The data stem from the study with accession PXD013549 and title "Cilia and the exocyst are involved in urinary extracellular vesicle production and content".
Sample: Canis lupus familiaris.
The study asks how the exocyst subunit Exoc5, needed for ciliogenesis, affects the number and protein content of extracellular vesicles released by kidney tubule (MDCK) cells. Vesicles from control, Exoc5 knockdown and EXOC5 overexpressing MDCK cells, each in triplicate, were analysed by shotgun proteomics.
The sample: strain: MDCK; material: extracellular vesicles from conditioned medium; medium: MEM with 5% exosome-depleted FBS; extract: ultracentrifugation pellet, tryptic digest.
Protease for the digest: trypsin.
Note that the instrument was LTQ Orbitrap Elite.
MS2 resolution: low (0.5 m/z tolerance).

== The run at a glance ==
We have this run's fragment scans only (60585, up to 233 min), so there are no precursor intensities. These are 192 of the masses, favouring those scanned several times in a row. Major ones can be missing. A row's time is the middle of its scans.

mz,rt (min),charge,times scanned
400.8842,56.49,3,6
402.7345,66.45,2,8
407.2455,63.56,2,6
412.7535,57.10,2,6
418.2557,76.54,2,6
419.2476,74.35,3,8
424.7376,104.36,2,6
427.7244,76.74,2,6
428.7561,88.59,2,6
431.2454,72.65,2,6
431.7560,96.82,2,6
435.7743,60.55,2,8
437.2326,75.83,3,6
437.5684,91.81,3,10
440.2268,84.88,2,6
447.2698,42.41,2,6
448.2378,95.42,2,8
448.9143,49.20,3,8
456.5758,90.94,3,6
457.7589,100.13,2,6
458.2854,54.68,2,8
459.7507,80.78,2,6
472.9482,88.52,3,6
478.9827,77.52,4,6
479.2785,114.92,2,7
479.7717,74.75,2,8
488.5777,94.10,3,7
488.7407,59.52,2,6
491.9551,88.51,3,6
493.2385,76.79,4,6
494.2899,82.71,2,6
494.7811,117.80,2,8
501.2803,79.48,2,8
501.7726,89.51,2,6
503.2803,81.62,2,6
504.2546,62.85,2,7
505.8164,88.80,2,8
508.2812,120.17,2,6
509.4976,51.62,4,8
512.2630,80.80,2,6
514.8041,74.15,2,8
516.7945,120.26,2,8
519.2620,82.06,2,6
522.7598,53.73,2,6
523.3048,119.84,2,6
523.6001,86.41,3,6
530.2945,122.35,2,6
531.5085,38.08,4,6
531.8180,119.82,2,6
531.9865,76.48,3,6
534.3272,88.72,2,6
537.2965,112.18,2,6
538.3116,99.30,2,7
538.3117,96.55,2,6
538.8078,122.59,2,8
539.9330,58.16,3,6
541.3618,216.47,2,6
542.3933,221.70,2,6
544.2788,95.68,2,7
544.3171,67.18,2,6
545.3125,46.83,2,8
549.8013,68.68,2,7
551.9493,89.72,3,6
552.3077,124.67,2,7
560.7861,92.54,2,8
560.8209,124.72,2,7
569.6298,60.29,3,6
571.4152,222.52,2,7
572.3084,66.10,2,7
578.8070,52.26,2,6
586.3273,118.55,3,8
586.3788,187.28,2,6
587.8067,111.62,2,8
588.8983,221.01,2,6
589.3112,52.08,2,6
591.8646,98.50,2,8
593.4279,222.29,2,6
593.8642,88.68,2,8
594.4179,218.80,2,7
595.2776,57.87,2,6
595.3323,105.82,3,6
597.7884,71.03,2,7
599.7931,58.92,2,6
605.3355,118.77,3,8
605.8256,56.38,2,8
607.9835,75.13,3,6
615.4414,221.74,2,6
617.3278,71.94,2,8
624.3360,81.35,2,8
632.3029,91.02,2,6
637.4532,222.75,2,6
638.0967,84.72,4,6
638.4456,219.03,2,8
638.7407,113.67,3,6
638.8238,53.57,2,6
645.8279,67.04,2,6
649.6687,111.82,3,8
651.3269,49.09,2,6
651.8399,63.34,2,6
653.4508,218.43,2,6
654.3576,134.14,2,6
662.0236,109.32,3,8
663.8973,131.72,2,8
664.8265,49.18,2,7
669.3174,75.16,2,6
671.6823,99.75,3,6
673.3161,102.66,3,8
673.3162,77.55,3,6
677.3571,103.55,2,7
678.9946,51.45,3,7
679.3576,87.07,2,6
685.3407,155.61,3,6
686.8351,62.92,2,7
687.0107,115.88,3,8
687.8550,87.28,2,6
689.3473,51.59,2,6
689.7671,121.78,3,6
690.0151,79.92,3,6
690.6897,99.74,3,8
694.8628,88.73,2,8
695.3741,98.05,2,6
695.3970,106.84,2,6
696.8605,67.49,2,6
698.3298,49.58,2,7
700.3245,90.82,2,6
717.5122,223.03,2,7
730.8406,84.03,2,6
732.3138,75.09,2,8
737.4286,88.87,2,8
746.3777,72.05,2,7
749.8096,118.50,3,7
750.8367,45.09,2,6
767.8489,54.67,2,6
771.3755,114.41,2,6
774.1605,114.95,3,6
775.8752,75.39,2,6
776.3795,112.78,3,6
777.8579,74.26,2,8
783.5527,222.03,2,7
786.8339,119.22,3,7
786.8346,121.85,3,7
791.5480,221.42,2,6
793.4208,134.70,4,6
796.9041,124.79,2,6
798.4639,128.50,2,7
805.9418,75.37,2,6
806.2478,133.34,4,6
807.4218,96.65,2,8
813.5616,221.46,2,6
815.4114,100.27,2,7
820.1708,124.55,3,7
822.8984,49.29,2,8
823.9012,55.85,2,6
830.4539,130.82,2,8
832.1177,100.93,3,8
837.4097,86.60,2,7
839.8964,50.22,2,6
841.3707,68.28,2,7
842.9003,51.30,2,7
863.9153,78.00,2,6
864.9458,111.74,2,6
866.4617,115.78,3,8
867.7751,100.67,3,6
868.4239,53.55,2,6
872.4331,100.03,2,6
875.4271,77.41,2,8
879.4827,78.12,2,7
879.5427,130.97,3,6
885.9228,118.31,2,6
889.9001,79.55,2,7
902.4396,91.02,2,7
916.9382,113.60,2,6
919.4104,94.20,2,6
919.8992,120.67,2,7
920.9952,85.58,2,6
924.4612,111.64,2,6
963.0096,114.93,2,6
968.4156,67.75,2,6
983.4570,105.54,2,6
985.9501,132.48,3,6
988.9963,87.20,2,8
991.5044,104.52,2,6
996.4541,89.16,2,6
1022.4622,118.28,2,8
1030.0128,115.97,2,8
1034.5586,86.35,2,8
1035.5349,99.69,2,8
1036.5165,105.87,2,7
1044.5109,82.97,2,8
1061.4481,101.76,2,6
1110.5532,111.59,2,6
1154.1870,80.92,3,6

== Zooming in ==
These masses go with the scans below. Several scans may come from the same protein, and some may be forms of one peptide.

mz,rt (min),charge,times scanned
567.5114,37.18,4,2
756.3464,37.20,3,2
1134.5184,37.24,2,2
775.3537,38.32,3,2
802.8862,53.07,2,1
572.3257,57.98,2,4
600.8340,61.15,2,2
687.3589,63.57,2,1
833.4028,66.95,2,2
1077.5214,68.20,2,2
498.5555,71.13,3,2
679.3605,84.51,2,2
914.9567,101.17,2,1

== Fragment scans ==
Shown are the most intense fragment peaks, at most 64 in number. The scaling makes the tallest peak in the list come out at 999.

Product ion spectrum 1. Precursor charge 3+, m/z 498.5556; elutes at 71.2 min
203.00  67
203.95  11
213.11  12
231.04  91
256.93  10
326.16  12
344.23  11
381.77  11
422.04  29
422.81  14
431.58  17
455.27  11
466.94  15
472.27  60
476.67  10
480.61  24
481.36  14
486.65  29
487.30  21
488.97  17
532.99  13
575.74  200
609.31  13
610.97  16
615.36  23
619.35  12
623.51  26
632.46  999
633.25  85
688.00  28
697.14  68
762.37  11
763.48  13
Peptide: TELC[Carbamidomethyl]EVFC[Carbamidomethyl]HNGK (prob. 99%)
From: Glutathione hydrolase (GGT1, A0A8P0P4U8)
Ion assignments:
203.00  67 <a2>
203.95  11 <unknown>
213.11  12 <unknown>
231.04  91 <b2>
256.93  10 <unknown>
326.16  12 <unknown>
344.23  11 <unknown>
381.77  11 <unknown>
422.04  29 <unknown>
422.81  14 <unknown>
431.58  17 <unknown>
455.27  11 <unknown>
466.94  15 <unknown>
472.27  60 <unknown>
476.67  10 <unknown>
480.61  24 <unknown>
481.36  14 <unknown>
486.65  29 <y8-H2O^2>
487.30  21 <unknown>
488.97  17 <unknown>
532.99  13 <unknown>
575.74  200 <y9^2>
609.31  13 <unknown>
610.97  16 <unknown>
615.36  23 <unknown>
619.35  12 <unknown>
623.51  26 <y10-H2O^2>
632.46  999 <y10^2>
633.25  85 <unknown>
688.00  28 <y11-H2O^2>
697.14  68 <y11^2>
762.37  11 <unknown>
763.48  13 <unknown>

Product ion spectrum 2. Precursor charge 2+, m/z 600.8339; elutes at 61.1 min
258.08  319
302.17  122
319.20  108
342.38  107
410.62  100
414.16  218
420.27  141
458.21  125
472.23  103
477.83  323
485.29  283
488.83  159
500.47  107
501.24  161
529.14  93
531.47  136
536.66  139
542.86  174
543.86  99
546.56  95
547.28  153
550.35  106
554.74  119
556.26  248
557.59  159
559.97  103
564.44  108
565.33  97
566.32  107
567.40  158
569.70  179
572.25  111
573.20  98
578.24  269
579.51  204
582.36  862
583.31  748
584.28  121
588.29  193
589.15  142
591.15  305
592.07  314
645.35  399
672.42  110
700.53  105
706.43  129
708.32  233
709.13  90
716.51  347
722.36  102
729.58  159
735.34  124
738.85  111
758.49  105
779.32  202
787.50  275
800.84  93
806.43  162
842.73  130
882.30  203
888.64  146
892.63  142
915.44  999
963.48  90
Peptide: [Carbamidomethyl]-DIQAAGGIVTAK (prob. 65%) / D[Carbamidomethyl]IQAAGGIVTAK (prob. 5%) / something else (prob. 30%)
The doubt is over which residue is modified.
From: Glutathione hydrolase (GGT1, A0A8P0P4U8), if the peptide is right
Ion assignments for the first candidate:
258.08  319 <a2>
302.17  122 <y3-NH3>
319.20  108 <y3>
342.38  107 <unknown>
410.62  100 <unknown>
414.16  218 <b3>
420.27  141 <unknown>
458.21  125 <unknown>
472.23  103 <unknown>
477.83  323 <unknown>
485.29  283 <b4>
488.83  159 <unknown>
500.47  107 <unknown>
501.24  161 <unknown>
529.14  93 <unknown>
531.47  136 <y5>
536.66  139 <unknown>
542.86  174 <unknown>
543.86  99 <unknown>
546.56  95 <unknown>
547.28  153 <unknown>
550.35  106 <unknown>
554.74  119 <unknown>
556.26  248 <b5>
557.59  159 <unknown>
559.97  103 <unknown>
564.44  108 <unknown>
565.33  97 <unknown>
566.32  107 <unknown>
567.40  158 <unknown>
569.70  179 <unknown>
572.25  111 <unknown>
573.20  98 <unknown>
578.24  269 <unknown>
579.51  204 <unknown>
582.36  862 <unknown>
583.31  748 <unknown>
584.28  121 <unknown>
588.29  193 <y6>
589.15  142 <unknown>
591.15  305 <unknown>
592.07  314 <precursor-H2O^2>
645.35  399 <y7>
672.42  110 <unknown>
700.53  105 <unknown>
706.43  129 <unknown>
708.32  233 <unknown>
709.13  90 <unknown>
716.51  347 <y8>
722.36  102 <unknown>
729.58  159 <unknown>
735.34  124 <unknown>
738.85  111 <unknown>
758.49  105 <unknown>
779.32  202 <unknown>
787.50  275 <y9>
800.84  93 <unknown>
806.43  162 <unknown>
842.73  130 <unknown>
882.30  203 <b9>
888.64  146 <unknown>
892.63  142 <unknown>
915.44  999 <y10>
963.48  90 <unknown>

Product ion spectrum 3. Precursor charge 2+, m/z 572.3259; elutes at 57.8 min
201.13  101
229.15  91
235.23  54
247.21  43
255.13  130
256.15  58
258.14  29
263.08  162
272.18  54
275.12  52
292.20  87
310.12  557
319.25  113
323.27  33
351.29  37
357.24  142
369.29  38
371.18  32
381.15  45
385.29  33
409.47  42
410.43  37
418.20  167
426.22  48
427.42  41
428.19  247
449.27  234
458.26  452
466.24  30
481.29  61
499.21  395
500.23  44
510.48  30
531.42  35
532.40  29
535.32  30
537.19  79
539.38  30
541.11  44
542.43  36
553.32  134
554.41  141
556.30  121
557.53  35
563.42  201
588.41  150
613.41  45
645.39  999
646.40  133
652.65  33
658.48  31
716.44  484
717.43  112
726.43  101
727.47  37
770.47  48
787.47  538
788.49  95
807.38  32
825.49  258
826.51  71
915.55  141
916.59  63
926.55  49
Peptide: DIQAAGGIVTAK (prob. 90%)
From: Glutathione hydrolase (GGT1, A0A8P0P4U8)
Ion assignments:
201.13  101 <a2 or y2-NH3>
229.15  91 <b2>
235.23  54 <unknown>
247.21  43 <unknown>
255.13  130 <unknown>
256.15  58 <unknown>
258.14  29 <unknown>
263.08  162 <unknown>
272.18  54 <unknown>
275.12  52 <unknown>
292.20  87 <unknown>
310.12  557 <unknown>
319.25  113 <y3>
323.27  33 <y7^2>
351.29  37 <unknown>
357.24  142 <b3>
369.29  38 <unknown>
371.18  32 <unknown>
381.15  45 <unknown>
385.29  33 <unknown>
409.47  42 <unknown>
410.43  37 <unknown>
418.20  167 <y4>
426.22  48 <unknown>
427.42  41 <unknown>
428.19  247 <b4>
449.27  234 <y10-H2O^2>
458.26  452 <y10^2>
466.24  30 <unknown>
481.29  61 <b5-H2O>
499.21  395 <b5>
500.23  44 <b5 isotope>
510.48  30 <unknown>
531.42  35 <y5>
532.40  29 <unknown>
535.32  30 <unknown>
537.19  79 <unknown>
539.38  30 <unknown>
541.11  44 <unknown>
542.43  36 <unknown>
553.32  134 <unknown>
554.41  141 <unknown>
556.30  121 <b6>
557.53  35 <unknown>
563.42  201 <precursor-H2O^2>
588.41  150 <y6>
613.41  45 <b7>
645.39  999 <y7>
646.40  133 <y7 isotope>
652.65  33 <unknown>
658.48  31 <unknown>
716.44  484 <y8>
717.43  112 <y8 isotope>
726.43  101 <b8>
727.47  37 <b8 isotope>
770.47  48 <y9-NH3>
787.47  538 <y9>
788.49  95 <y9 isotope>
807.38  32 <b9-H2O>
825.49  258 <b9>
826.51  71 <b9 isotope>
915.55  141 <y10>
916.59  63 <y10 isotope>
926.55  49 <b10>

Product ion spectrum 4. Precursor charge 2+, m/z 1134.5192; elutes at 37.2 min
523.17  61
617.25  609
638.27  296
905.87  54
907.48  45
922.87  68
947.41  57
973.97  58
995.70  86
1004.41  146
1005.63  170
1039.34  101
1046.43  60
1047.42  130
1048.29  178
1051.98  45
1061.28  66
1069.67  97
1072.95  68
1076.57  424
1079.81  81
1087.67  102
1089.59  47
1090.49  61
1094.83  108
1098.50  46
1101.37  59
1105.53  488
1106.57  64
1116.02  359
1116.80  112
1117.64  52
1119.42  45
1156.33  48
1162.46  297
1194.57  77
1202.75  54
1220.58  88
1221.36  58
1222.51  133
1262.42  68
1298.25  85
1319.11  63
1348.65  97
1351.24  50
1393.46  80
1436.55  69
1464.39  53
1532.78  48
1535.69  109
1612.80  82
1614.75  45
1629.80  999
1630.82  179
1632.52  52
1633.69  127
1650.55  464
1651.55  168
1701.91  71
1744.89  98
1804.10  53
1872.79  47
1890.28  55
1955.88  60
Peptide: DAAHQDPALQDSASQDPAHHR at M+1 (prob. 99%)
From: TBC1 domain family member 10A (TBC1D10A, A0A8C0TG64)
Ion assignments:
523.17  61 <b5>
617.25  609 <y5>
638.27  296 <b6>
905.87  54 <unknown>
907.48  45 <unknown>
922.87  68 <unknown>
947.41  57 <y8>
973.97  58 <unknown>
995.70  86 <unknown>
1004.41  146 <unknown>
1005.63  170 <y18^2>
1039.34  101 <unknown>
1046.43  60 <unknown>
1047.42  130 <b10>
1048.29  178 <unknown>
1051.98  45 <unknown>
1061.28  66 <unknown>
1069.67  97 <unknown>
1072.95  68 <unknown>
1076.57  424 <y20^2>
1079.81  81 <unknown>
1087.67  102 <unknown>
1089.59  47 <unknown>
1090.49  61 <unknown>
1094.83  108 <unknown>
1098.50  46 <unknown>
1101.37  59 <unknown>
1105.53  488 <y10>
1106.57  64 <y10 isotope>
1116.02  359 <unknown>
1116.80  112 <unknown>
1117.64  52 <unknown>
1119.42  45 <unknown>
1156.33  48 <unknown>
1162.46  297 <b11>
1194.57  77 <unknown>
1202.75  54 <unknown>
1220.58  88 <y11>
1221.36  58 <unknown>
1222.51  133 <unknown>
1262.42  68 <unknown>
1298.25  85 <unknown>
1319.11  63 <unknown>
1348.65  97 <y12>
1351.24  50 <unknown>
1393.46  80 <unknown>
1436.55  69 <unknown>
1464.39  53 <unknown>
1532.78  48 <y14>
1535.69  109 <b15>
1612.80  82 <y15-NH3>
1614.75  45 <unknown>
1629.80  999 <y15>
1630.82  179 <y15 isotope>
1632.52  52 <unknown>
1633.69  127 <b16-NH3>
1650.55  464 <b16>
1651.55  168 <b16 isotope>
1701.91  71 <unknown>
1744.89  98 <y16>
1804.10  53 <unknown>
1872.79  47 <y17>
1890.28  55 <unknown>
1955.88  60 <b19>

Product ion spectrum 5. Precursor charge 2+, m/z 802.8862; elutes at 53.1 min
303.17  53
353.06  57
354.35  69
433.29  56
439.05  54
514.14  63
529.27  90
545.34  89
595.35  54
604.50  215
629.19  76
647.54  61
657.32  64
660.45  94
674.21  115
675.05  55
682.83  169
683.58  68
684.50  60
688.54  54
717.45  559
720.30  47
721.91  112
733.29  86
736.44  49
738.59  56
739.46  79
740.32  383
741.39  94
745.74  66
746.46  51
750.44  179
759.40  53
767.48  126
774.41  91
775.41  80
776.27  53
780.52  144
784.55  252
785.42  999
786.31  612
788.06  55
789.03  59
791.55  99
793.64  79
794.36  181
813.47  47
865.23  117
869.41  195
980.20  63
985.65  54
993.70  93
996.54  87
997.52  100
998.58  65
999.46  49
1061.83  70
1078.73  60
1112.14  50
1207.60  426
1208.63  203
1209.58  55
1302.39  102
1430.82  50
Peptide: [Carbamidomethyl]-GGPEPLQEGPGPEGAR (prob. 70%) / something else (prob. 30%)
From: Coronin (LOC102152446, A0A8C0M4J7), if the peptide is right
Ion assignments:
303.17  53 <y3>
353.06  57 <unknown>
354.35  69 <unknown>
433.29  56 <unknown>
439.05  54 <unknown>
514.14  63 <unknown>
529.27  90 <y5>
545.34  89 <unknown>
595.35  54 <unknown>
604.50  215 <y12^2>
629.19  76 <unknown>
647.54  61 <unknown>
657.32  64 <unknown>
660.45  94 <unknown>
674.21  115 <unknown>
675.05  55 <unknown>
682.83  169 <unknown>
683.58  68 <unknown>
684.50  60 <unknown>
688.54  54 <unknown>
717.45  559 <y14^2>
720.30  47 <unknown>
721.91  112 <unknown>
733.29  86 <unknown>
736.44  49 <b7>
738.59  56 <unknown>
739.46  79 <unknown>
740.32  383 <y8>
741.39  94 <y8 isotope>
745.74  66 <unknown>
746.46  51 <unknown>
750.44  179 <unknown>
759.40  53 <unknown>
767.48  126 <unknown>
774.41  91 <unknown>
775.41  80 <unknown>
776.27  53 <unknown>
780.52  144 <unknown>
784.55  252 <unknown>
785.42  999 <unknown>
786.31  612 <unknown>
788.06  55 <unknown>
789.03  59 <unknown>
791.55  99 <unknown>
793.64  79 <unknown>
794.36  181 <unknown>
813.47  47 <unknown>
865.23  117 <unknown>
869.41  195 <y9>
980.20  63 <unknown>
985.65  54 <unknown>
993.70  93 <unknown>
996.54  87 <unknown>
997.52  100 <y10>
998.58  65 <y10 isotope>
999.46  49 <unknown>
1061.83  70 <unknown>
1078.73  60 <unknown>
1112.14  50 <unknown>
1207.60  426 <y12>
1208.63  203 <y12 isotope>
1209.58  55 <unknown>
1302.39  102 <unknown>
1430.82  50 <unknown>

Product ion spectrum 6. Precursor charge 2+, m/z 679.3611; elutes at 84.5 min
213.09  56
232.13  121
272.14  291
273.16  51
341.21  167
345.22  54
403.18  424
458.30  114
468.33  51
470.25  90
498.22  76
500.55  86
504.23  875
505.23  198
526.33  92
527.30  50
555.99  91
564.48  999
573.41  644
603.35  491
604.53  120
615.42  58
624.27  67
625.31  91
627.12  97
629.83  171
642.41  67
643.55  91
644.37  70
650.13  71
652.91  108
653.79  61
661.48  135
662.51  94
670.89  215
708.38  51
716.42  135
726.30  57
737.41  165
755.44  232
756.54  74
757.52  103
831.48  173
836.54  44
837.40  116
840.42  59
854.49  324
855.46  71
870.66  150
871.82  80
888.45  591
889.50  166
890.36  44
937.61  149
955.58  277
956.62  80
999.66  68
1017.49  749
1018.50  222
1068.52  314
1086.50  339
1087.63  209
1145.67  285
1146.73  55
Peptide: VLQEGDIVTMPR (prob. 99%)
From: Glutathione hydrolase (GGT1, A0A8P0P4U8)
Ion assignments:
213.09  56 <b2>
232.13  121 <unknown>
272.14  291 <y2>
273.16  51 <unknown>
341.21  167 <b3>
345.22  54 <unknown>
403.18  424 <y3>
458.30  114 <unknown>
468.33  51 <unknown>
470.25  90 <b4>
498.22  76 <unknown>
500.55  86 <unknown>
504.23  875 <y4>
505.23  198 <y4 isotope>
526.33  92 <unknown>
527.30  50 <b5>
555.99  91 <unknown>
564.48  999 <unknown>
573.41  644 <y10^2>
603.35  491 <y5>
604.53  120 <y5 isotope>
615.42  58 <unknown>
624.27  67 <b6-H2O>
625.31  91 <b6-NH3>
627.12  97 <unknown>
629.83  171 <y11^2>
642.41  67 <b6>
643.55  91 <unknown>
644.37  70 <unknown>
650.13  71 <unknown>
652.91  108 <unknown>
653.79  61 <unknown>
661.48  135 <unknown>
662.51  94 <unknown>
670.89  215 <unknown>
708.38  51 <unknown>
716.42  135 <y6>
726.30  57 <unknown>
737.41  165 <b7-H2O>
755.44  232 <b7>
756.54  74 <b7 isotope>
757.52  103 <unknown>
831.48  173 <y7>
836.54  44 <b8-H2O>
837.40  116 <b8-NH3>
840.42  59 <unknown>
854.49  324 <b8>
855.46  71 <b8 isotope>
870.66  150 <unknown>
871.82  80 <unknown>
888.45  591 <y8>
889.50  166 <y8 isotope>
890.36  44 <unknown>
937.61  149 <unknown>
955.58  277 <b9>
956.62  80 <b9 isotope>
999.66  68 <unknown>
1017.49  749 <y9>
1018.50  222 <y9 isotope>
1068.52  314 <b10-H2O>
1086.50  339 <b10>
1087.63  209 <b10 isotope>
1145.67  285 <y10>
1146.73  55 <y10 isotope>

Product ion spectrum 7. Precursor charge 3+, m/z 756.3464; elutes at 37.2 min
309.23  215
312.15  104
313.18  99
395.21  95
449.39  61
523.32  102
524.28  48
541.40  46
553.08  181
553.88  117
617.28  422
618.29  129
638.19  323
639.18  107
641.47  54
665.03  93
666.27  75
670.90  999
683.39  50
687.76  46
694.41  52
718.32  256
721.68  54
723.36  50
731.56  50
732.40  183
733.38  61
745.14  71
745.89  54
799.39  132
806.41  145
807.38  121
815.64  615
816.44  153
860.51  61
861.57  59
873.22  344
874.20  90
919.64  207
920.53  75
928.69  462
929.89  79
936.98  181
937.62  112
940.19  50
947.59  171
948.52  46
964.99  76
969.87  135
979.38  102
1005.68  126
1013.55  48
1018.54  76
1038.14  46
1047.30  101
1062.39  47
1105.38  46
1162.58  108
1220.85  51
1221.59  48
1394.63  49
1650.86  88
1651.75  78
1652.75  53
Peptide: DAAHQDPALQDSASQDPAHHR (prob. 99%)
From: TBC1 domain family member 10A (TBC1D10A, A0A8C0TG64)
Ion assignments:
309.23  215 <y5^2>
312.15  104 <y2>
313.18  99 <unknown>
395.21  95 <b4>
449.39  61 <y3>
523.32  102 <b5>
524.28  48 <unknown>
541.40  46 <unknown>
553.08  181 <y10^2>
553.88  117 <unknown>
617.28  422 <y5>
618.29  129 <y5 isotope>
638.19  323 <b6>
639.18  107 <b6 isotope>
641.47  54 <unknown>
665.03  93 <y18-H2O^3 or y18-NH3^3>
666.27  75 <unknown>
670.90  999 <y18^3>
683.39  50 <unknown>
687.76  46 <unknown>
694.41  52 <unknown>
718.32  256 <b7-NH3 or y20^3>
721.68  54 <unknown>
723.36  50 <unknown>
731.56  50 <y13^2>
732.40  183 <y6>
733.38  61 <y6 isotope>
745.14  71 <unknown>
745.89  54 <unknown>
799.39  132 <unknown>
806.41  145 <b8>
807.38  121 <unknown>
815.64  615 <y15^2>
816.44  153 <unknown>
860.51  61 <y7>
861.57  59 <unknown>
873.22  344 <y16^2>
874.20  90 <unknown>
919.64  207 <b9>
920.53  75 <b9 isotope>
928.69  462 <unknown>
929.89  79 <unknown>
936.98  181 <y17^2>
937.62  112 <unknown>
940.19  50 <unknown>
947.59  171 <y8>
948.52  46 <y8 isotope>
964.99  76 <unknown>
969.87  135 <b19-H2O^2 or b19-NH3^2>
979.38  102 <unknown>
1005.68  126 <y18^2>
1013.55  48 <unknown>
1018.54  76 <y9>
1038.14  46 <b20-H2O^2>
1047.30  101 <b20^2>
1062.39  47 <unknown>
1105.38  46 <y10>
1162.58  108 <b11>
1220.85  51 <unknown>
1221.59  48 <unknown>
1394.63  49 <unknown>
1650.86  88 <b16>
1651.75  78 <b16 isotope>
1652.75  53 <unknown>

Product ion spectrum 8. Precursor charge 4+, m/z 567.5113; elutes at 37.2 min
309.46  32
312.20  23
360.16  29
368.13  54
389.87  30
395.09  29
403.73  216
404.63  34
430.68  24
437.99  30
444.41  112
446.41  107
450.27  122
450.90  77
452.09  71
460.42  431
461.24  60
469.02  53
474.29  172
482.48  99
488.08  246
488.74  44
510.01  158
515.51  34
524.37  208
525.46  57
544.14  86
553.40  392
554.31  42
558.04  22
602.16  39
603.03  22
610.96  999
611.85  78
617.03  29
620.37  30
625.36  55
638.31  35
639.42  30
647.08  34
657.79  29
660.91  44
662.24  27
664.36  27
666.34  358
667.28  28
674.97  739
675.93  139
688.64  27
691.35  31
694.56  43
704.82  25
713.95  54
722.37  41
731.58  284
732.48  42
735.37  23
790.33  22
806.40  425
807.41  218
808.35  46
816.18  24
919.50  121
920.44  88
Same neutral mass as scan 7, at another charge and at about the same time. The peaks in common include scan 7's b4, b6, b8, b9, y2, y10^2 and y13^2.
Peptide: DAAHQDPALQDSASQDPAHHR (prob. 99%)
From: TBC1 domain family member 10A (TBC1D10A, A0A8C0TG64)
Ion assignments:
309.46  32 <unknown>
312.20  23 <y2>
360.16  29 <unknown>
368.13  54 <unknown>
389.87  30 <unknown>
395.09  29 <b4>
403.73  216 <b8^2>
404.63  34 <unknown>
430.68  24 <unknown>
437.99  30 <unknown>
444.41  112 <unknown>
446.41  107 <unknown>
450.27  122 <y12^3>
450.90  77 <unknown>
452.09  71 <unknown>
460.42  431 <b9^2>
461.24  60 <unknown>
469.02  53 <unknown>
474.29  172 <y8^2>
482.48  99 <unknown>
488.08  246 <y13^3>
488.74  44 <unknown>
510.01  158 <y9^2>
515.51  34 <unknown>
524.37  208 <b10^2>
525.46  57 <unknown>
544.14  86 <y15^3 or y10-H2O^2>
553.40  392 <y10^2>
554.31  42 <unknown>
558.04  22 <unknown>
602.16  39 <unknown>
603.03  22 <unknown>
610.96  999 <y11^2>
611.85  78 <unknown>
617.03  29 <unknown>
620.37  30 <unknown>
625.36  55 <unknown>
638.31  35 <b6>
639.42  30 <unknown>
647.08  34 <unknown>
657.79  29 <unknown>
660.91  44 <unknown>
662.24  27 <unknown>
664.36  27 <unknown>
666.34  358 <unknown>
667.28  28 <unknown>
674.97  739 <y12^2>
675.93  139 <unknown>
688.64  27 <unknown>
691.35  31 <unknown>
694.56  43 <unknown>
704.82  25 <unknown>
713.95  54 <unknown>
722.37  41 <unknown>
731.58  284 <y13^2>
732.48  42 <unknown>
735.37  23 <b7>
790.33  22 <unknown>
806.40  425 <b8>
807.41  218 <b8 isotope>
808.35  46 <unknown>
816.18  24 <unknown>
919.50  121 <b9>
920.44  88 <b9 isotope>

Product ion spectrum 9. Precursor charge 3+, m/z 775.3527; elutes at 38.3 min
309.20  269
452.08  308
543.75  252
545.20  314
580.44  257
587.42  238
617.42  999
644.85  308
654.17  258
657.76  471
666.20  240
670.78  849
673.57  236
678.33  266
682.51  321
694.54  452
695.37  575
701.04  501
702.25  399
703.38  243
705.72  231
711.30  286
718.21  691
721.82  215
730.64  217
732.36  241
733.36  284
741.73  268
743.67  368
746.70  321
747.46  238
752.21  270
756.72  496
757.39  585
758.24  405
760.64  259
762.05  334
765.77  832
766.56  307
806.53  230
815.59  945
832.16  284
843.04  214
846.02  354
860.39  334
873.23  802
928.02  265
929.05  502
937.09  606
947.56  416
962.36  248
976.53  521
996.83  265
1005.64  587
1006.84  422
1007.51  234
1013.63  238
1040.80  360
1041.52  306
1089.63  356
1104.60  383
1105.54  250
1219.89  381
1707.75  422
Compared with scan 7, the neutral mass is about 57.02 Da heavier. The peaks in common include that scan's y6, y7, y8, y15^2, y16^2, y17^2, y18^2 and y18^3. Shifted by that mass: scan 7's b5 to 580.44, b6 to 695.37, b9 to 976.53, b16 to 1707.75.
Peptide: [Carbamidomethyl]-DAAHQDPALQDSASQDPAHHR (prob. 65%) / D[Carbamidomethyl]AAHQDPALQDSASQDPAHHR (prob. 5%) / something else (prob. 30%)
The doubt is over which residue is modified.
From: TBC1 domain family member 10A (TBC1D10A, A0A8C0TG64), if the peptide is right
Ion assignments for the first candidate:
309.20  269 <y5^2>
452.08  308 <unknown>
543.75  252 <unknown>
545.20  314 <unknown>
580.44  257 <b5>
587.42  238 <unknown>
617.42  999 <y5>
644.85  308 <unknown>
654.17  258 <b12^2>
657.76  471 <unknown>
666.20  240 <unknown>
670.78  849 <y18^3>
673.57  236 <unknown>
678.33  266 <b6-NH3>
682.51  321 <unknown>
694.54  452 <y19^3>
695.37  575 <b6>
701.04  501 <unknown>
702.25  399 <unknown>
703.38  243 <unknown>
705.72  231 <unknown>
711.30  286 <unknown>
718.21  691 <y20^3>
721.82  215 <unknown>
730.64  217 <unknown>
732.36  241 <y6>
733.36  284 <unknown>
741.73  268 <unknown>
743.67  368 <unknown>
746.70  321 <unknown>
747.46  238 <unknown>
752.21  270 <unknown>
756.72  496 <unknown>
757.39  585 <unknown>
758.24  405 <unknown>
760.64  259 <unknown>
762.05  334 <unknown>
765.77  832 <unknown>
766.56  307 <unknown>
806.53  230 <y15-H2O^2>
815.59  945 <y15^2>
832.16  284 <unknown>
843.04  214 <unknown>
846.02  354 <unknown>
860.39  334 <y7>
873.23  802 <y16^2>
928.02  265 <y17-H2O^2>
929.05  502 <unknown>
937.09  606 <y17^2>
947.56  416 <y8>
962.36  248 <unknown>
976.53  521 <b9>
996.83  265 <unknown>
1005.64  587 <y18^2>
1006.84  422 <unknown>
1007.51  234 <unknown>
1013.63  238 <unknown>
1040.80  360 <unknown>
1041.52  306 <unknown>
1089.63  356 <unknown>
1104.60  383 <b10>
1105.54  250 <unknown>
1219.89  381 <unknown>
1707.75  422 <b16>

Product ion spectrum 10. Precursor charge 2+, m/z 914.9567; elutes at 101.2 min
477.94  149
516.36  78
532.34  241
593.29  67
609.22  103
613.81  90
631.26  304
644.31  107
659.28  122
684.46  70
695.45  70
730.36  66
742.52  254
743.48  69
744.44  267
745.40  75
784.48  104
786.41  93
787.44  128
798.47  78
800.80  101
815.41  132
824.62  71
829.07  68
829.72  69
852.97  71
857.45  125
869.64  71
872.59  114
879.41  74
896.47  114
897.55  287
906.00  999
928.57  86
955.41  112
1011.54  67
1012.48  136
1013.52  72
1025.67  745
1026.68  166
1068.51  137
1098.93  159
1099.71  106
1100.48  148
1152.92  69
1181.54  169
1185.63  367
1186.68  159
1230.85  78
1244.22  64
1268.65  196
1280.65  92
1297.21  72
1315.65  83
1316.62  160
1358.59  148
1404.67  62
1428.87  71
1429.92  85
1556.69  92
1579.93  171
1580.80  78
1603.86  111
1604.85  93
Peptide: QPLSSMC[Carbamidomethyl]PAIIVGQDGR (prob. 99%)
From: Glutathione hydrolase (GGT1, A0A8P0P4U8)
Ion assignments:
477.94  149 <unknown>
516.36  78 <unknown>
532.34  241 <y5>
593.29  67 <y11^2>
609.22  103 <unknown>
613.81  90 <unknown>
631.26  304 <y6>
644.31  107 <b6>
659.28  122 <unknown>
684.46  70 <unknown>
695.45  70 <unknown>
730.36  66 <unknown>
742.52  254 <unknown>
743.48  69 <unknown>
744.44  267 <y7>
745.40  75 <y7 isotope>
784.48  104 <unknown>
786.41  93 <b7-H2O>
787.44  128 <b7-NH3>
798.47  78 <unknown>
800.80  101 <unknown>
815.41  132 <unknown>
824.62  71 <unknown>
829.07  68 <unknown>
829.72  69 <unknown>
852.97  71 <unknown>
857.45  125 <y8>
869.64  71 <unknown>
872.59  114 <unknown>
879.41  74 <unknown>
896.47  114 <unknown>
897.55  287 <unknown>
906.00  999 <precursor-H2O^2>
928.57  86 <y9>
955.41  112 <b9-NH3>
1011.54  67 <unknown>
1012.48  136 <unknown>
1013.52  72 <unknown>
1025.67  745 <y10>
1026.68  166 <y10 isotope>
1068.51  137 <b10-NH3>
1098.93  159 <unknown>
1099.71  106 <unknown>
1100.48  148 <unknown>
1152.92  69 <unknown>
1181.54  169 <b11-NH3>
1185.63  367 <y11>
1186.68  159 <y11 isotope>
1230.85  78 <unknown>
1244.22  64 <unknown>
1268.65  196 <unknown>
1280.65  92 <b12-NH3>
1297.21  72 <unknown>
1315.65  83 <unknown>
1316.62  160 <y12>
1358.59  148 <unknown>
1404.67  62 <unknown>
1428.87  71 <unknown>
1429.92  85 <unknown>
1556.69  92 <unknown>
1579.93  171 <b15-H2O>
1580.80  78 <unknown>
1603.86  111 <y15>
1604.85  93 <y15 isotope>

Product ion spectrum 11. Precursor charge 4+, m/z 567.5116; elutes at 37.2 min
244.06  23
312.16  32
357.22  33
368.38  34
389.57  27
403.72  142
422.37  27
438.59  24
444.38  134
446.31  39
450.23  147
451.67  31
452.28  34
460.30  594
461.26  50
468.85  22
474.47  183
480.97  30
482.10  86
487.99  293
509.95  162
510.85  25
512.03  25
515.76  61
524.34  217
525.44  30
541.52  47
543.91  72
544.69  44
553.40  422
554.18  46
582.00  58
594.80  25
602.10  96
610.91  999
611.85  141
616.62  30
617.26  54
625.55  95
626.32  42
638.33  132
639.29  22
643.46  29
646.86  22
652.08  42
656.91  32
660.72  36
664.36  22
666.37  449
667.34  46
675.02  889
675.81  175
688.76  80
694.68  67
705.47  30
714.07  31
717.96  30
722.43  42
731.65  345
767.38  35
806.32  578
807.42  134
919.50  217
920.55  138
The same neutral mass as scan 7, in a different charge state and at about the same time. The peaks in common include scan 7's b6, b8, b9, y2, y10^2 and y13^2.
Peptide: DAAHQDPALQDSASQDPAHHR (prob. 99%)
From: TBC1 domain family member 10A (TBC1D10A, A0A8C0TG64)
Ion assignments:
244.06  23 <unknown>
312.16  32 <y2>
357.22  33 <unknown>
368.38  34 <unknown>
389.57  27 <unknown>
403.72  142 <b8^2>
422.37  27 <unknown>
438.59  24 <unknown>
444.38  134 <unknown>
446.31  39 <unknown>
450.23  147 <unknown>
451.67  31 <unknown>
452.28  34 <unknown>
460.30  594 <b9^2>
461.26  50 <unknown>
468.85  22 <unknown>
474.47  183 <y8^2>
480.97  30 <unknown>
482.10  86 <unknown>
487.99  293 <y13^3>
509.95  162 <y9^2>
510.85  25 <unknown>
512.03  25 <unknown>
515.76  61 <unknown>
524.34  217 <b10^2>
525.44  30 <unknown>
541.52  47 <unknown>
543.91  72 <unknown>
544.69  44 <unknown>
553.40  422 <y10^2>
554.18  46 <unknown>
582.00  58 <b11^2>
594.80  25 <unknown>
602.10  96 <y11-H2O^2>
610.91  999 <y11^2>
611.85  141 <unknown>
616.62  30 <unknown>
617.26  54 <unknown>
625.55  95 <b12^2>
626.32  42 <unknown>
638.33  132 <b6>
639.29  22 <b6 isotope>
643.46  29 <unknown>
646.86  22 <unknown>
652.08  42 <unknown>
656.91  32 <unknown>
660.72  36 <unknown>
664.36  22 <unknown>
666.37  449 <unknown>
667.34  46 <unknown>
675.02  889 <y12^2>
675.81  175 <unknown>
688.76  80 <unknown>
694.68  67 <unknown>
705.47  30 <unknown>
714.07  31 <unknown>
717.96  30 <unknown>
722.43  42 <unknown>
731.65  345 <y13^2>
767.38  35 <unknown>
806.32  578 <b8>
807.42  134 <b8 isotope>
919.50  217 <b9>
920.55  138 <b9 isotope>

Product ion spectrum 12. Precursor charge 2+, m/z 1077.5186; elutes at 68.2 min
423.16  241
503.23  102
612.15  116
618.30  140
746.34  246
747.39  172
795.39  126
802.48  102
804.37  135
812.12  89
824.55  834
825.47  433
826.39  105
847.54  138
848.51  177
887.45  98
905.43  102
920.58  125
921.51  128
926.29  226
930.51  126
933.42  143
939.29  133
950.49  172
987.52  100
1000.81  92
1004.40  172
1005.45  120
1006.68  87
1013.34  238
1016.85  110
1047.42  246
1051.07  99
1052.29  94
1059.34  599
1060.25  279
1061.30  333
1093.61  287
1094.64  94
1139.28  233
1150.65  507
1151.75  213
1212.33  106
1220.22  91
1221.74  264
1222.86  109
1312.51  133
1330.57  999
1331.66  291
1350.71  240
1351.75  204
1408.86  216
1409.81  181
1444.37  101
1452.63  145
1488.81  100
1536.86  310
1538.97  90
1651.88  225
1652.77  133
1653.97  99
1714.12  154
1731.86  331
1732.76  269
Peptide: SSEAKDGEEAGPGDPLLEAGPK (prob. 90%)
From: Hsp90 co-chaperone Cdc37 (CDC37, A0A8C0T995)
Ion assignments:
423.16  241 <unknown>
503.23  102 <b5>
612.15  116 <unknown>
618.30  140 <b6>
746.34  246 <unknown>
747.39  172 <unknown>
795.39  126 <unknown>
802.48  102 <unknown>
804.37  135 <b8>
812.12  89 <unknown>
824.55  834 <y8>
825.47  433 <y8 isotope>
826.39  105 <unknown>
847.54  138 <unknown>
848.51  177 <unknown>
887.45  98 <unknown>
905.43  102 <a9>
920.58  125 <unknown>
921.51  128 <y9-H2O>
926.29  226 <y19^2>
930.51  126 <unknown>
933.42  143 <b9>
939.29  133 <unknown>
950.49  172 <unknown>
987.52  100 <b10-NH3>
1000.81  92 <unknown>
1004.40  172 <b10>
1005.45  120 <b10 isotope>
1006.68  87 <unknown>
1013.34  238 <unknown>
1016.85  110 <unknown>
1047.42  246 <unknown>
1051.07  99 <unknown>
1052.29  94 <unknown>
1059.34  599 <unknown>
1060.25  279 <unknown>
1061.30  333 <b11>
1093.61  287 <y11>
1094.64  94 <y11 isotope>
1139.28  233 <unknown>
1150.65  507 <y12>
1151.75  213 <y12 isotope>
1212.33  106 <unknown>
1220.22  91 <unknown>
1221.74  264 <y13>
1222.86  109 <y13 isotope>
1312.51  133 <b14-H2O>
1330.57  999 <b14>
1331.66  291 <b14 isotope>
1350.71  240 <y14>
1351.75  204 <y14 isotope>
1408.86  216 <unknown>
1409.81  181 <unknown>
1444.37  101 <unknown>
1452.63  145 <unknown>
1488.81  100 <unknown>
1536.86  310 <y16>
1538.97  90 <unknown>
1651.88  225 <y17>
1652.77  133 <y17 isotope>
1653.97  99 <unknown>
1714.12  154 <unknown>
1731.86  331 <unknown>
1732.76  269 <unknown>

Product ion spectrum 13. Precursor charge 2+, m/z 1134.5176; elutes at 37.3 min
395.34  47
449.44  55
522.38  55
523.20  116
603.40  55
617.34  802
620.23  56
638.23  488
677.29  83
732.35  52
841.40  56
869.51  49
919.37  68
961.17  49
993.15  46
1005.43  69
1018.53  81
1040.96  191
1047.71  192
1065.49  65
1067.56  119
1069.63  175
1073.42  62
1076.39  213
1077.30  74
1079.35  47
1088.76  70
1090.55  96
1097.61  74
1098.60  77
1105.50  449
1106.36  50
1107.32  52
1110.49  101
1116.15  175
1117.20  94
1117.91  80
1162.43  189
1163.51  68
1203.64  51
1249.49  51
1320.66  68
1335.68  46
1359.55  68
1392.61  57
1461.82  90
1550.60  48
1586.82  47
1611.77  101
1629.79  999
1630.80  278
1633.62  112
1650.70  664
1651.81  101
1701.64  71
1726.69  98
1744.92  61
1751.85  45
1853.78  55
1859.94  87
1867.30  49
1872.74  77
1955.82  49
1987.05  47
Peptide: DAAHQDPALQDSASQDPAHHR at M+1 (prob. 99%)
From: TBC1 domain family member 10A (TBC1D10A, A0A8C0TG64)
Ion assignments:
395.34  47 <b4>
449.44  55 <y3>
522.38  55 <unknown>
523.20  116 <b5>
603.40  55 <unknown>
617.34  802 <y5>
620.23  56 <b6-H2O>
638.23  488 <b6>
677.29  83 <unknown>
732.35  52 <y6>
841.40  56 <unknown>
869.51  49 <unknown>
919.37  68 <b9>
961.17  49 <unknown>
993.15  46 <unknown>
1005.43  69 <y18^2>
1018.53  81 <y9>
1040.96  191 <y19^2>
1047.71  192 <unknown>
1065.49  65 <unknown>
1067.56  119 <y20-H2O^2>
1069.63  175 <unknown>
1073.42  62 <unknown>
1076.39  213 <y20^2>
1077.30  74 <unknown>
1079.35  47 <unknown>
1088.76  70 <unknown>
1090.55  96 <unknown>
1097.61  74 <unknown>
1098.60  77 <unknown>
1105.50  449 <y10>
1106.36  50 <y10 isotope>
1107.32  52 <unknown>
1110.49  101 <unknown>
1116.15  175 <unknown>
1117.20  94 <unknown>
1117.91  80 <unknown>
1162.43  189 <b11>
1163.51  68 <b11 isotope>
1203.64  51 <y11-NH3>
1249.49  51 <b12>
1320.66  68 <b13>
1335.68  46 <unknown>
1359.55  68 <unknown>
1392.61  57 <unknown>
1461.82  90 <y13>
1550.60  48 <unknown>
1586.82  47 <unknown>
1611.77  101 <y15-H2O>
1629.79  999 <y15>
1630.80  278 <y15 isotope>
1633.62  112 <b16-NH3>
1650.70  664 <b16>
1651.81  101 <b16 isotope>
1701.64  71 <unknown>
1726.69  98 <y16-H2O>
1744.92  61 <y16>
1751.85  45 <unknown>
1853.78  55 <unknown>
1859.94  87 <unknown>
1867.30  49 <unknown>
1872.74  77 <y17>
1955.82  49 <b19>
1987.05  47 <unknown>

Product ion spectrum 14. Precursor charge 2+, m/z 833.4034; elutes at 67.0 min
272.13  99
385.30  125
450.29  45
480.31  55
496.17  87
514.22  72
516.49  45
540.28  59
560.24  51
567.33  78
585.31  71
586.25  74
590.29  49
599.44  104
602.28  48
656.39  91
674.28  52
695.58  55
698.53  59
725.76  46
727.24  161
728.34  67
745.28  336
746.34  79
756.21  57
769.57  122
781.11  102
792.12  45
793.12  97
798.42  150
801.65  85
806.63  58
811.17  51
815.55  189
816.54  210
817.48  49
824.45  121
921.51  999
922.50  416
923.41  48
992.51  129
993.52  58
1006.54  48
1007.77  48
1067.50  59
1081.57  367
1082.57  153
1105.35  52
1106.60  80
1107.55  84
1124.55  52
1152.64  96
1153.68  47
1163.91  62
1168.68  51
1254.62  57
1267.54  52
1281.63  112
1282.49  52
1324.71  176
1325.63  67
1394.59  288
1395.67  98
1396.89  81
Peptide: GAAAAGDAC[Carbamidomethyl]PPQDVLPR (prob. 99%)
From: TBC1 domain family member 10A (TBC1D10A, A0A8C0TG64)
Ion assignments:
272.13  99 <y2>
385.30  125 <y3>
450.29  45 <unknown>
480.31  55 <unknown>
496.17  87 <b7-H2O>
514.22  72 <b7>
516.49  45 <unknown>
540.28  59 <unknown>
560.24  51 <unknown>
567.33  78 <b8-H2O>
585.31  71 <b8>
586.25  74 <unknown>
590.29  49 <unknown>
599.44  104 <y5>
602.28  48 <unknown>
656.39  91 <unknown>
674.28  52 <unknown>
695.58  55 <unknown>
698.53  59 <y13^2>
725.76  46 <unknown>
727.24  161 <b9-H2O>
728.34  67 <b9-H2O isotope>
745.28  336 <b9>
746.34  79 <b9 isotope>
756.21  57 <unknown>
769.57  122 <y15^2>
781.11  102 <unknown>
792.12  45 <unknown>
793.12  97 <unknown>
798.42  150 <unknown>
801.65  85 <unknown>
806.63  58 <unknown>
811.17  51 <unknown>
815.55  189 <unknown>
816.54  210 <unknown>
817.48  49 <unknown>
824.45  121 <y7>
921.51  999 <y8>
922.50  416 <y8 isotope>
923.41  48 <unknown>
992.51  129 <unknown>
993.52  58 <unknown>
1006.54  48 <unknown>
1007.77  48 <unknown>
1067.50  59 <b12>
1081.57  367 <y9>
1082.57  153 <y9 isotope>
1105.35  52 <unknown>
1106.60  80 <unknown>
1107.55  84 <unknown>
1124.55  52 <unknown>
1152.64  96 <y10>
1153.68  47 <y10 isotope>
1163.91  62 <unknown>
1168.68  51 <unknown>
1254.62  57 <unknown>
1267.54  52 <y11>
1281.63  112 <b14>
1282.49  52 <b14 isotope>
1324.71  176 <y12>
1325.63  67 <y12 isotope>
1394.59  288 <b15>
1395.67  98 <y13>
1396.89  81 <unknown>

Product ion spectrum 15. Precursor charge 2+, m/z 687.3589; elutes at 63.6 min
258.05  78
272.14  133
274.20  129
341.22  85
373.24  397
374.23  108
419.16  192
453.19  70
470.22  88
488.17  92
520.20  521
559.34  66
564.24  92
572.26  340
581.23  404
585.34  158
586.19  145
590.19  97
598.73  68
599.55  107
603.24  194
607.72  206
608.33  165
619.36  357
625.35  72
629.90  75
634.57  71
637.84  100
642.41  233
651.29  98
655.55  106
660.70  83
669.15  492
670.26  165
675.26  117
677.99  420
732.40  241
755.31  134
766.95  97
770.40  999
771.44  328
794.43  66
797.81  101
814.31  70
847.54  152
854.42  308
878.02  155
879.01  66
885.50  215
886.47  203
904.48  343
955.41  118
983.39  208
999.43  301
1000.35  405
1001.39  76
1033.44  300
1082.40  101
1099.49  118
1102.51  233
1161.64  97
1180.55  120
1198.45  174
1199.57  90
Against scan 6, the neutral mass is about 16.00 Da heavier. The peaks in common include scan 6's b3, b4, b6, b7, b8, b9 and y2. Moved by the same mass: that scan's b10 to 1102.51, y3 to 419.16, y4 to 520.20, y5 to 619.36, y6 to 732.40.
Peptide: VLQEGDIVTM[Oxidation]PR (prob. 99%)
From: Glutathione hydrolase (GGT1, A0A8P0P4U8)
Ion assignments:
258.05  78 <unknown>
272.14  133 <y2>
274.20  129 <unknown>
341.22  85 <b3>
373.24  397 <unknown>
374.23  108 <unknown>
419.16  192 <y3>
453.19  70 <b4-NH3>
470.22  88 <b4>
488.17  92 <unknown>
520.20  521 <y4>
559.34  66 <unknown>
564.24  92 <unknown>
572.26  340 <unknown>
581.23  404 <y10^2>
585.34  158 <unknown>
586.19  145 <unknown>
590.19  97 <unknown>
598.73  68 <unknown>
599.55  107 <unknown>
603.24  194 <unknown>
607.72  206 <unknown>
608.33  165 <unknown>
619.36  357 <y5>
625.35  72 <b6-NH3>
629.90  75 <unknown>
634.57  71 <unknown>
637.84  100 <y11^2>
642.41  233 <b6>
651.29  98 <unknown>
655.55  106 <unknown>
660.70  83 <unknown>
669.15  492 <unknown>
670.26  165 <unknown>
675.26  117 <unknown>
677.99  420 <precursor-H2O^2>
732.40  241 <y6>
755.31  134 <b7>
766.95  97 <unknown>
770.40  999 <unknown>
771.44  328 <unknown>
794.43  66 <unknown>
797.81  101 <unknown>
814.31  70 <unknown>
847.54  152 <y7>
854.42  308 <b8>
878.02  155 <unknown>
879.01  66 <unknown>
885.50  215 <unknown>
886.47  203 <unknown>
904.48  343 <y8>
955.41  118 <b9>
983.39  208 <unknown>
999.43  301 <unknown>
1000.35  405 <unknown>
1001.39  76 <unknown>
1033.44  300 <y9>
1082.40  101 <unknown>
1099.49  118 <unknown>
1102.51  233 <b10>
1161.64  97 <y10>
1180.55  120 <unknown>
1198.45  174 <unknown>
1199.57  90 <unknown>

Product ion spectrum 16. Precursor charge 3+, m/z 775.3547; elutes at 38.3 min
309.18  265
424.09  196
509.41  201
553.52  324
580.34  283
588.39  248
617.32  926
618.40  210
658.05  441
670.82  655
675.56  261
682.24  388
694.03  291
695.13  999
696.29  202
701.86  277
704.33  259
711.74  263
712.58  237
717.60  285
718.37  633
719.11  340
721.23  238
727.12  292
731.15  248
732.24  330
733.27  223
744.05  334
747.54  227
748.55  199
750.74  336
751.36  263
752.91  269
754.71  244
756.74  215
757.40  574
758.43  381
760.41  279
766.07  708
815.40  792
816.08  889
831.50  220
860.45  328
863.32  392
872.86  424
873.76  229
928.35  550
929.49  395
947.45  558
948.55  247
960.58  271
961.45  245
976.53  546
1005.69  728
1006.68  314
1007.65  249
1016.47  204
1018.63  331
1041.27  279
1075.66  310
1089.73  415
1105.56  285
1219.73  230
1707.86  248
Relative to scan 7, this peptide measures about 57.02 Da heavier. The peaks in common include scan 7's y9, y10, y10^2, y13^2, y15^2, y16^2, y18^2 and y18^3. Shifted by that mass: scan 7's b5 to 580.34, b6 to 695.13, b8 to 863.32, b9 to 976.53, b11 to 1219.73.
Peptide: [Carbamidomethyl]-DAAHQDPALQDSASQDPAHHR (prob. 60%) / D[Carbamidomethyl]AAHQDPALQDSASQDPAHHR (prob. 5%) / something else (prob. 35%)
The doubt is over which residue is modified.
From: TBC1 domain family member 10A (TBC1D10A, A0A8C0TG64), if the peptide is right
Ion assignments for the first candidate:
309.18  265 <y5^2>
424.09  196 <unknown>
509.41  201 <unknown>
553.52  324 <y10^2>
580.34  283 <b5>
588.39  248 <unknown>
617.32  926 <y5>
618.40  210 <y5 isotope>
658.05  441 <unknown>
670.82  655 <y18^3>
675.56  261 <unknown>
682.24  388 <unknown>
694.03  291 <unknown>
695.13  999 <b6>
696.29  202 <b6 isotope>
701.86  277 <unknown>
704.33  259 <unknown>
711.74  263 <unknown>
712.58  237 <unknown>
717.60  285 <b20^3>
718.37  633 <y20^3>
719.11  340 <unknown>
721.23  238 <unknown>
727.12  292 <unknown>
731.15  248 <y13^2>
732.24  330 <y6>
733.27  223 <unknown>
744.05  334 <unknown>
747.54  227 <unknown>
748.55  199 <unknown>
750.74  336 <unknown>
751.36  263 <unknown>
752.91  269 <unknown>
754.71  244 <unknown>
756.74  215 <unknown>
757.40  574 <unknown>
758.43  381 <unknown>
760.41  279 <unknown>
766.07  708 <unknown>
815.40  792 <y15^2>
816.08  889 <unknown>
831.50  220 <unknown>
860.45  328 <y7>
863.32  392 <b8>
872.86  424 <y16^2>
873.76  229 <unknown>
928.35  550 <unknown>
929.49  395 <unknown>
947.45  558 <y8>
948.55  247 <y8 isotope>
960.58  271 <unknown>
961.45  245 <unknown>
976.53  546 <b9>
1005.69  728 <y18^2>
1006.68  314 <unknown>
1007.65  249 <unknown>
1016.47  204 <unknown>
1018.63  331 <y9>
1041.27  279 <y19^2>
1075.66  310 <b20^2>
1089.73  415 <unknown>
1105.56  285 <y10>
1219.73  230 <b11>
1707.86  248 <b16>

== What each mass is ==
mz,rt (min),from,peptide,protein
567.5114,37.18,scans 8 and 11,DAAHQDPALQDSASQDPAHHR,TBC1D10A
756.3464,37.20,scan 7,DAAHQDPALQDSASQDPAHHR,TBC1D10A
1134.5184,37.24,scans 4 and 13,DAAHQDPALQDSASQDPAHHR at M+1,TBC1D10A
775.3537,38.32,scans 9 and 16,[Carbamidomethyl]-DAAHQDPALQDSASQDPAHHR (uncertain),"TBC1D10A, if the peptide is right"
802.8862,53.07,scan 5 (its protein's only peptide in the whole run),[Carbamidomethyl]-GGPEPLQEGPGPEGAR (uncertain),"Coronin (A0A8C0M4J7), if the peptide is right (rests on one peptide)"
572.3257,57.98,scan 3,DIQAAGGIVTAK,GGT1
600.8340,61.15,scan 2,[Carbamidomethyl]-DIQAAGGIVTAK (uncertain),"GGT1, if the peptide is right"
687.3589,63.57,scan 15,VLQEGDIVTM[Oxidation]PR,GGT1
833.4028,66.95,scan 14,GAAAAGDAC[Carbamidomethyl]PPQDVLPR,TBC1D10A
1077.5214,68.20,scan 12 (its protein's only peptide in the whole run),SSEAKDGEEAGPGDPLLEAGPK,CDC37 (rests on one peptide)
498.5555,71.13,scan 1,TELC[Carbamidomethyl]EVFC[Carbamidomethyl]HNGK,GGT1
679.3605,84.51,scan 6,VLQEGDIVTMPR,GGT1
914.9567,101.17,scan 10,QPLSSMC[Carbamidomethyl]PAIIVGQDGR,GGT1

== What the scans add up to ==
- Scans 1, 3, 6, 10 and 15: 4 peptides of Glutathione hydrolase (GGT1, A0A8P0P4U8). These scans cover residues 324-347, 375-386 and 583-599 of its 704 residues. Scan 2 may belong here too.
- Scans 4, 7, 8, 11, 13 and 14: 2 peptides of TBC1 domain family member 10A (TBC1D10A, A0A8C0TG64). These scans cover residues 495-532 of its 555 residues. Scans 9 and 16 may belong here too.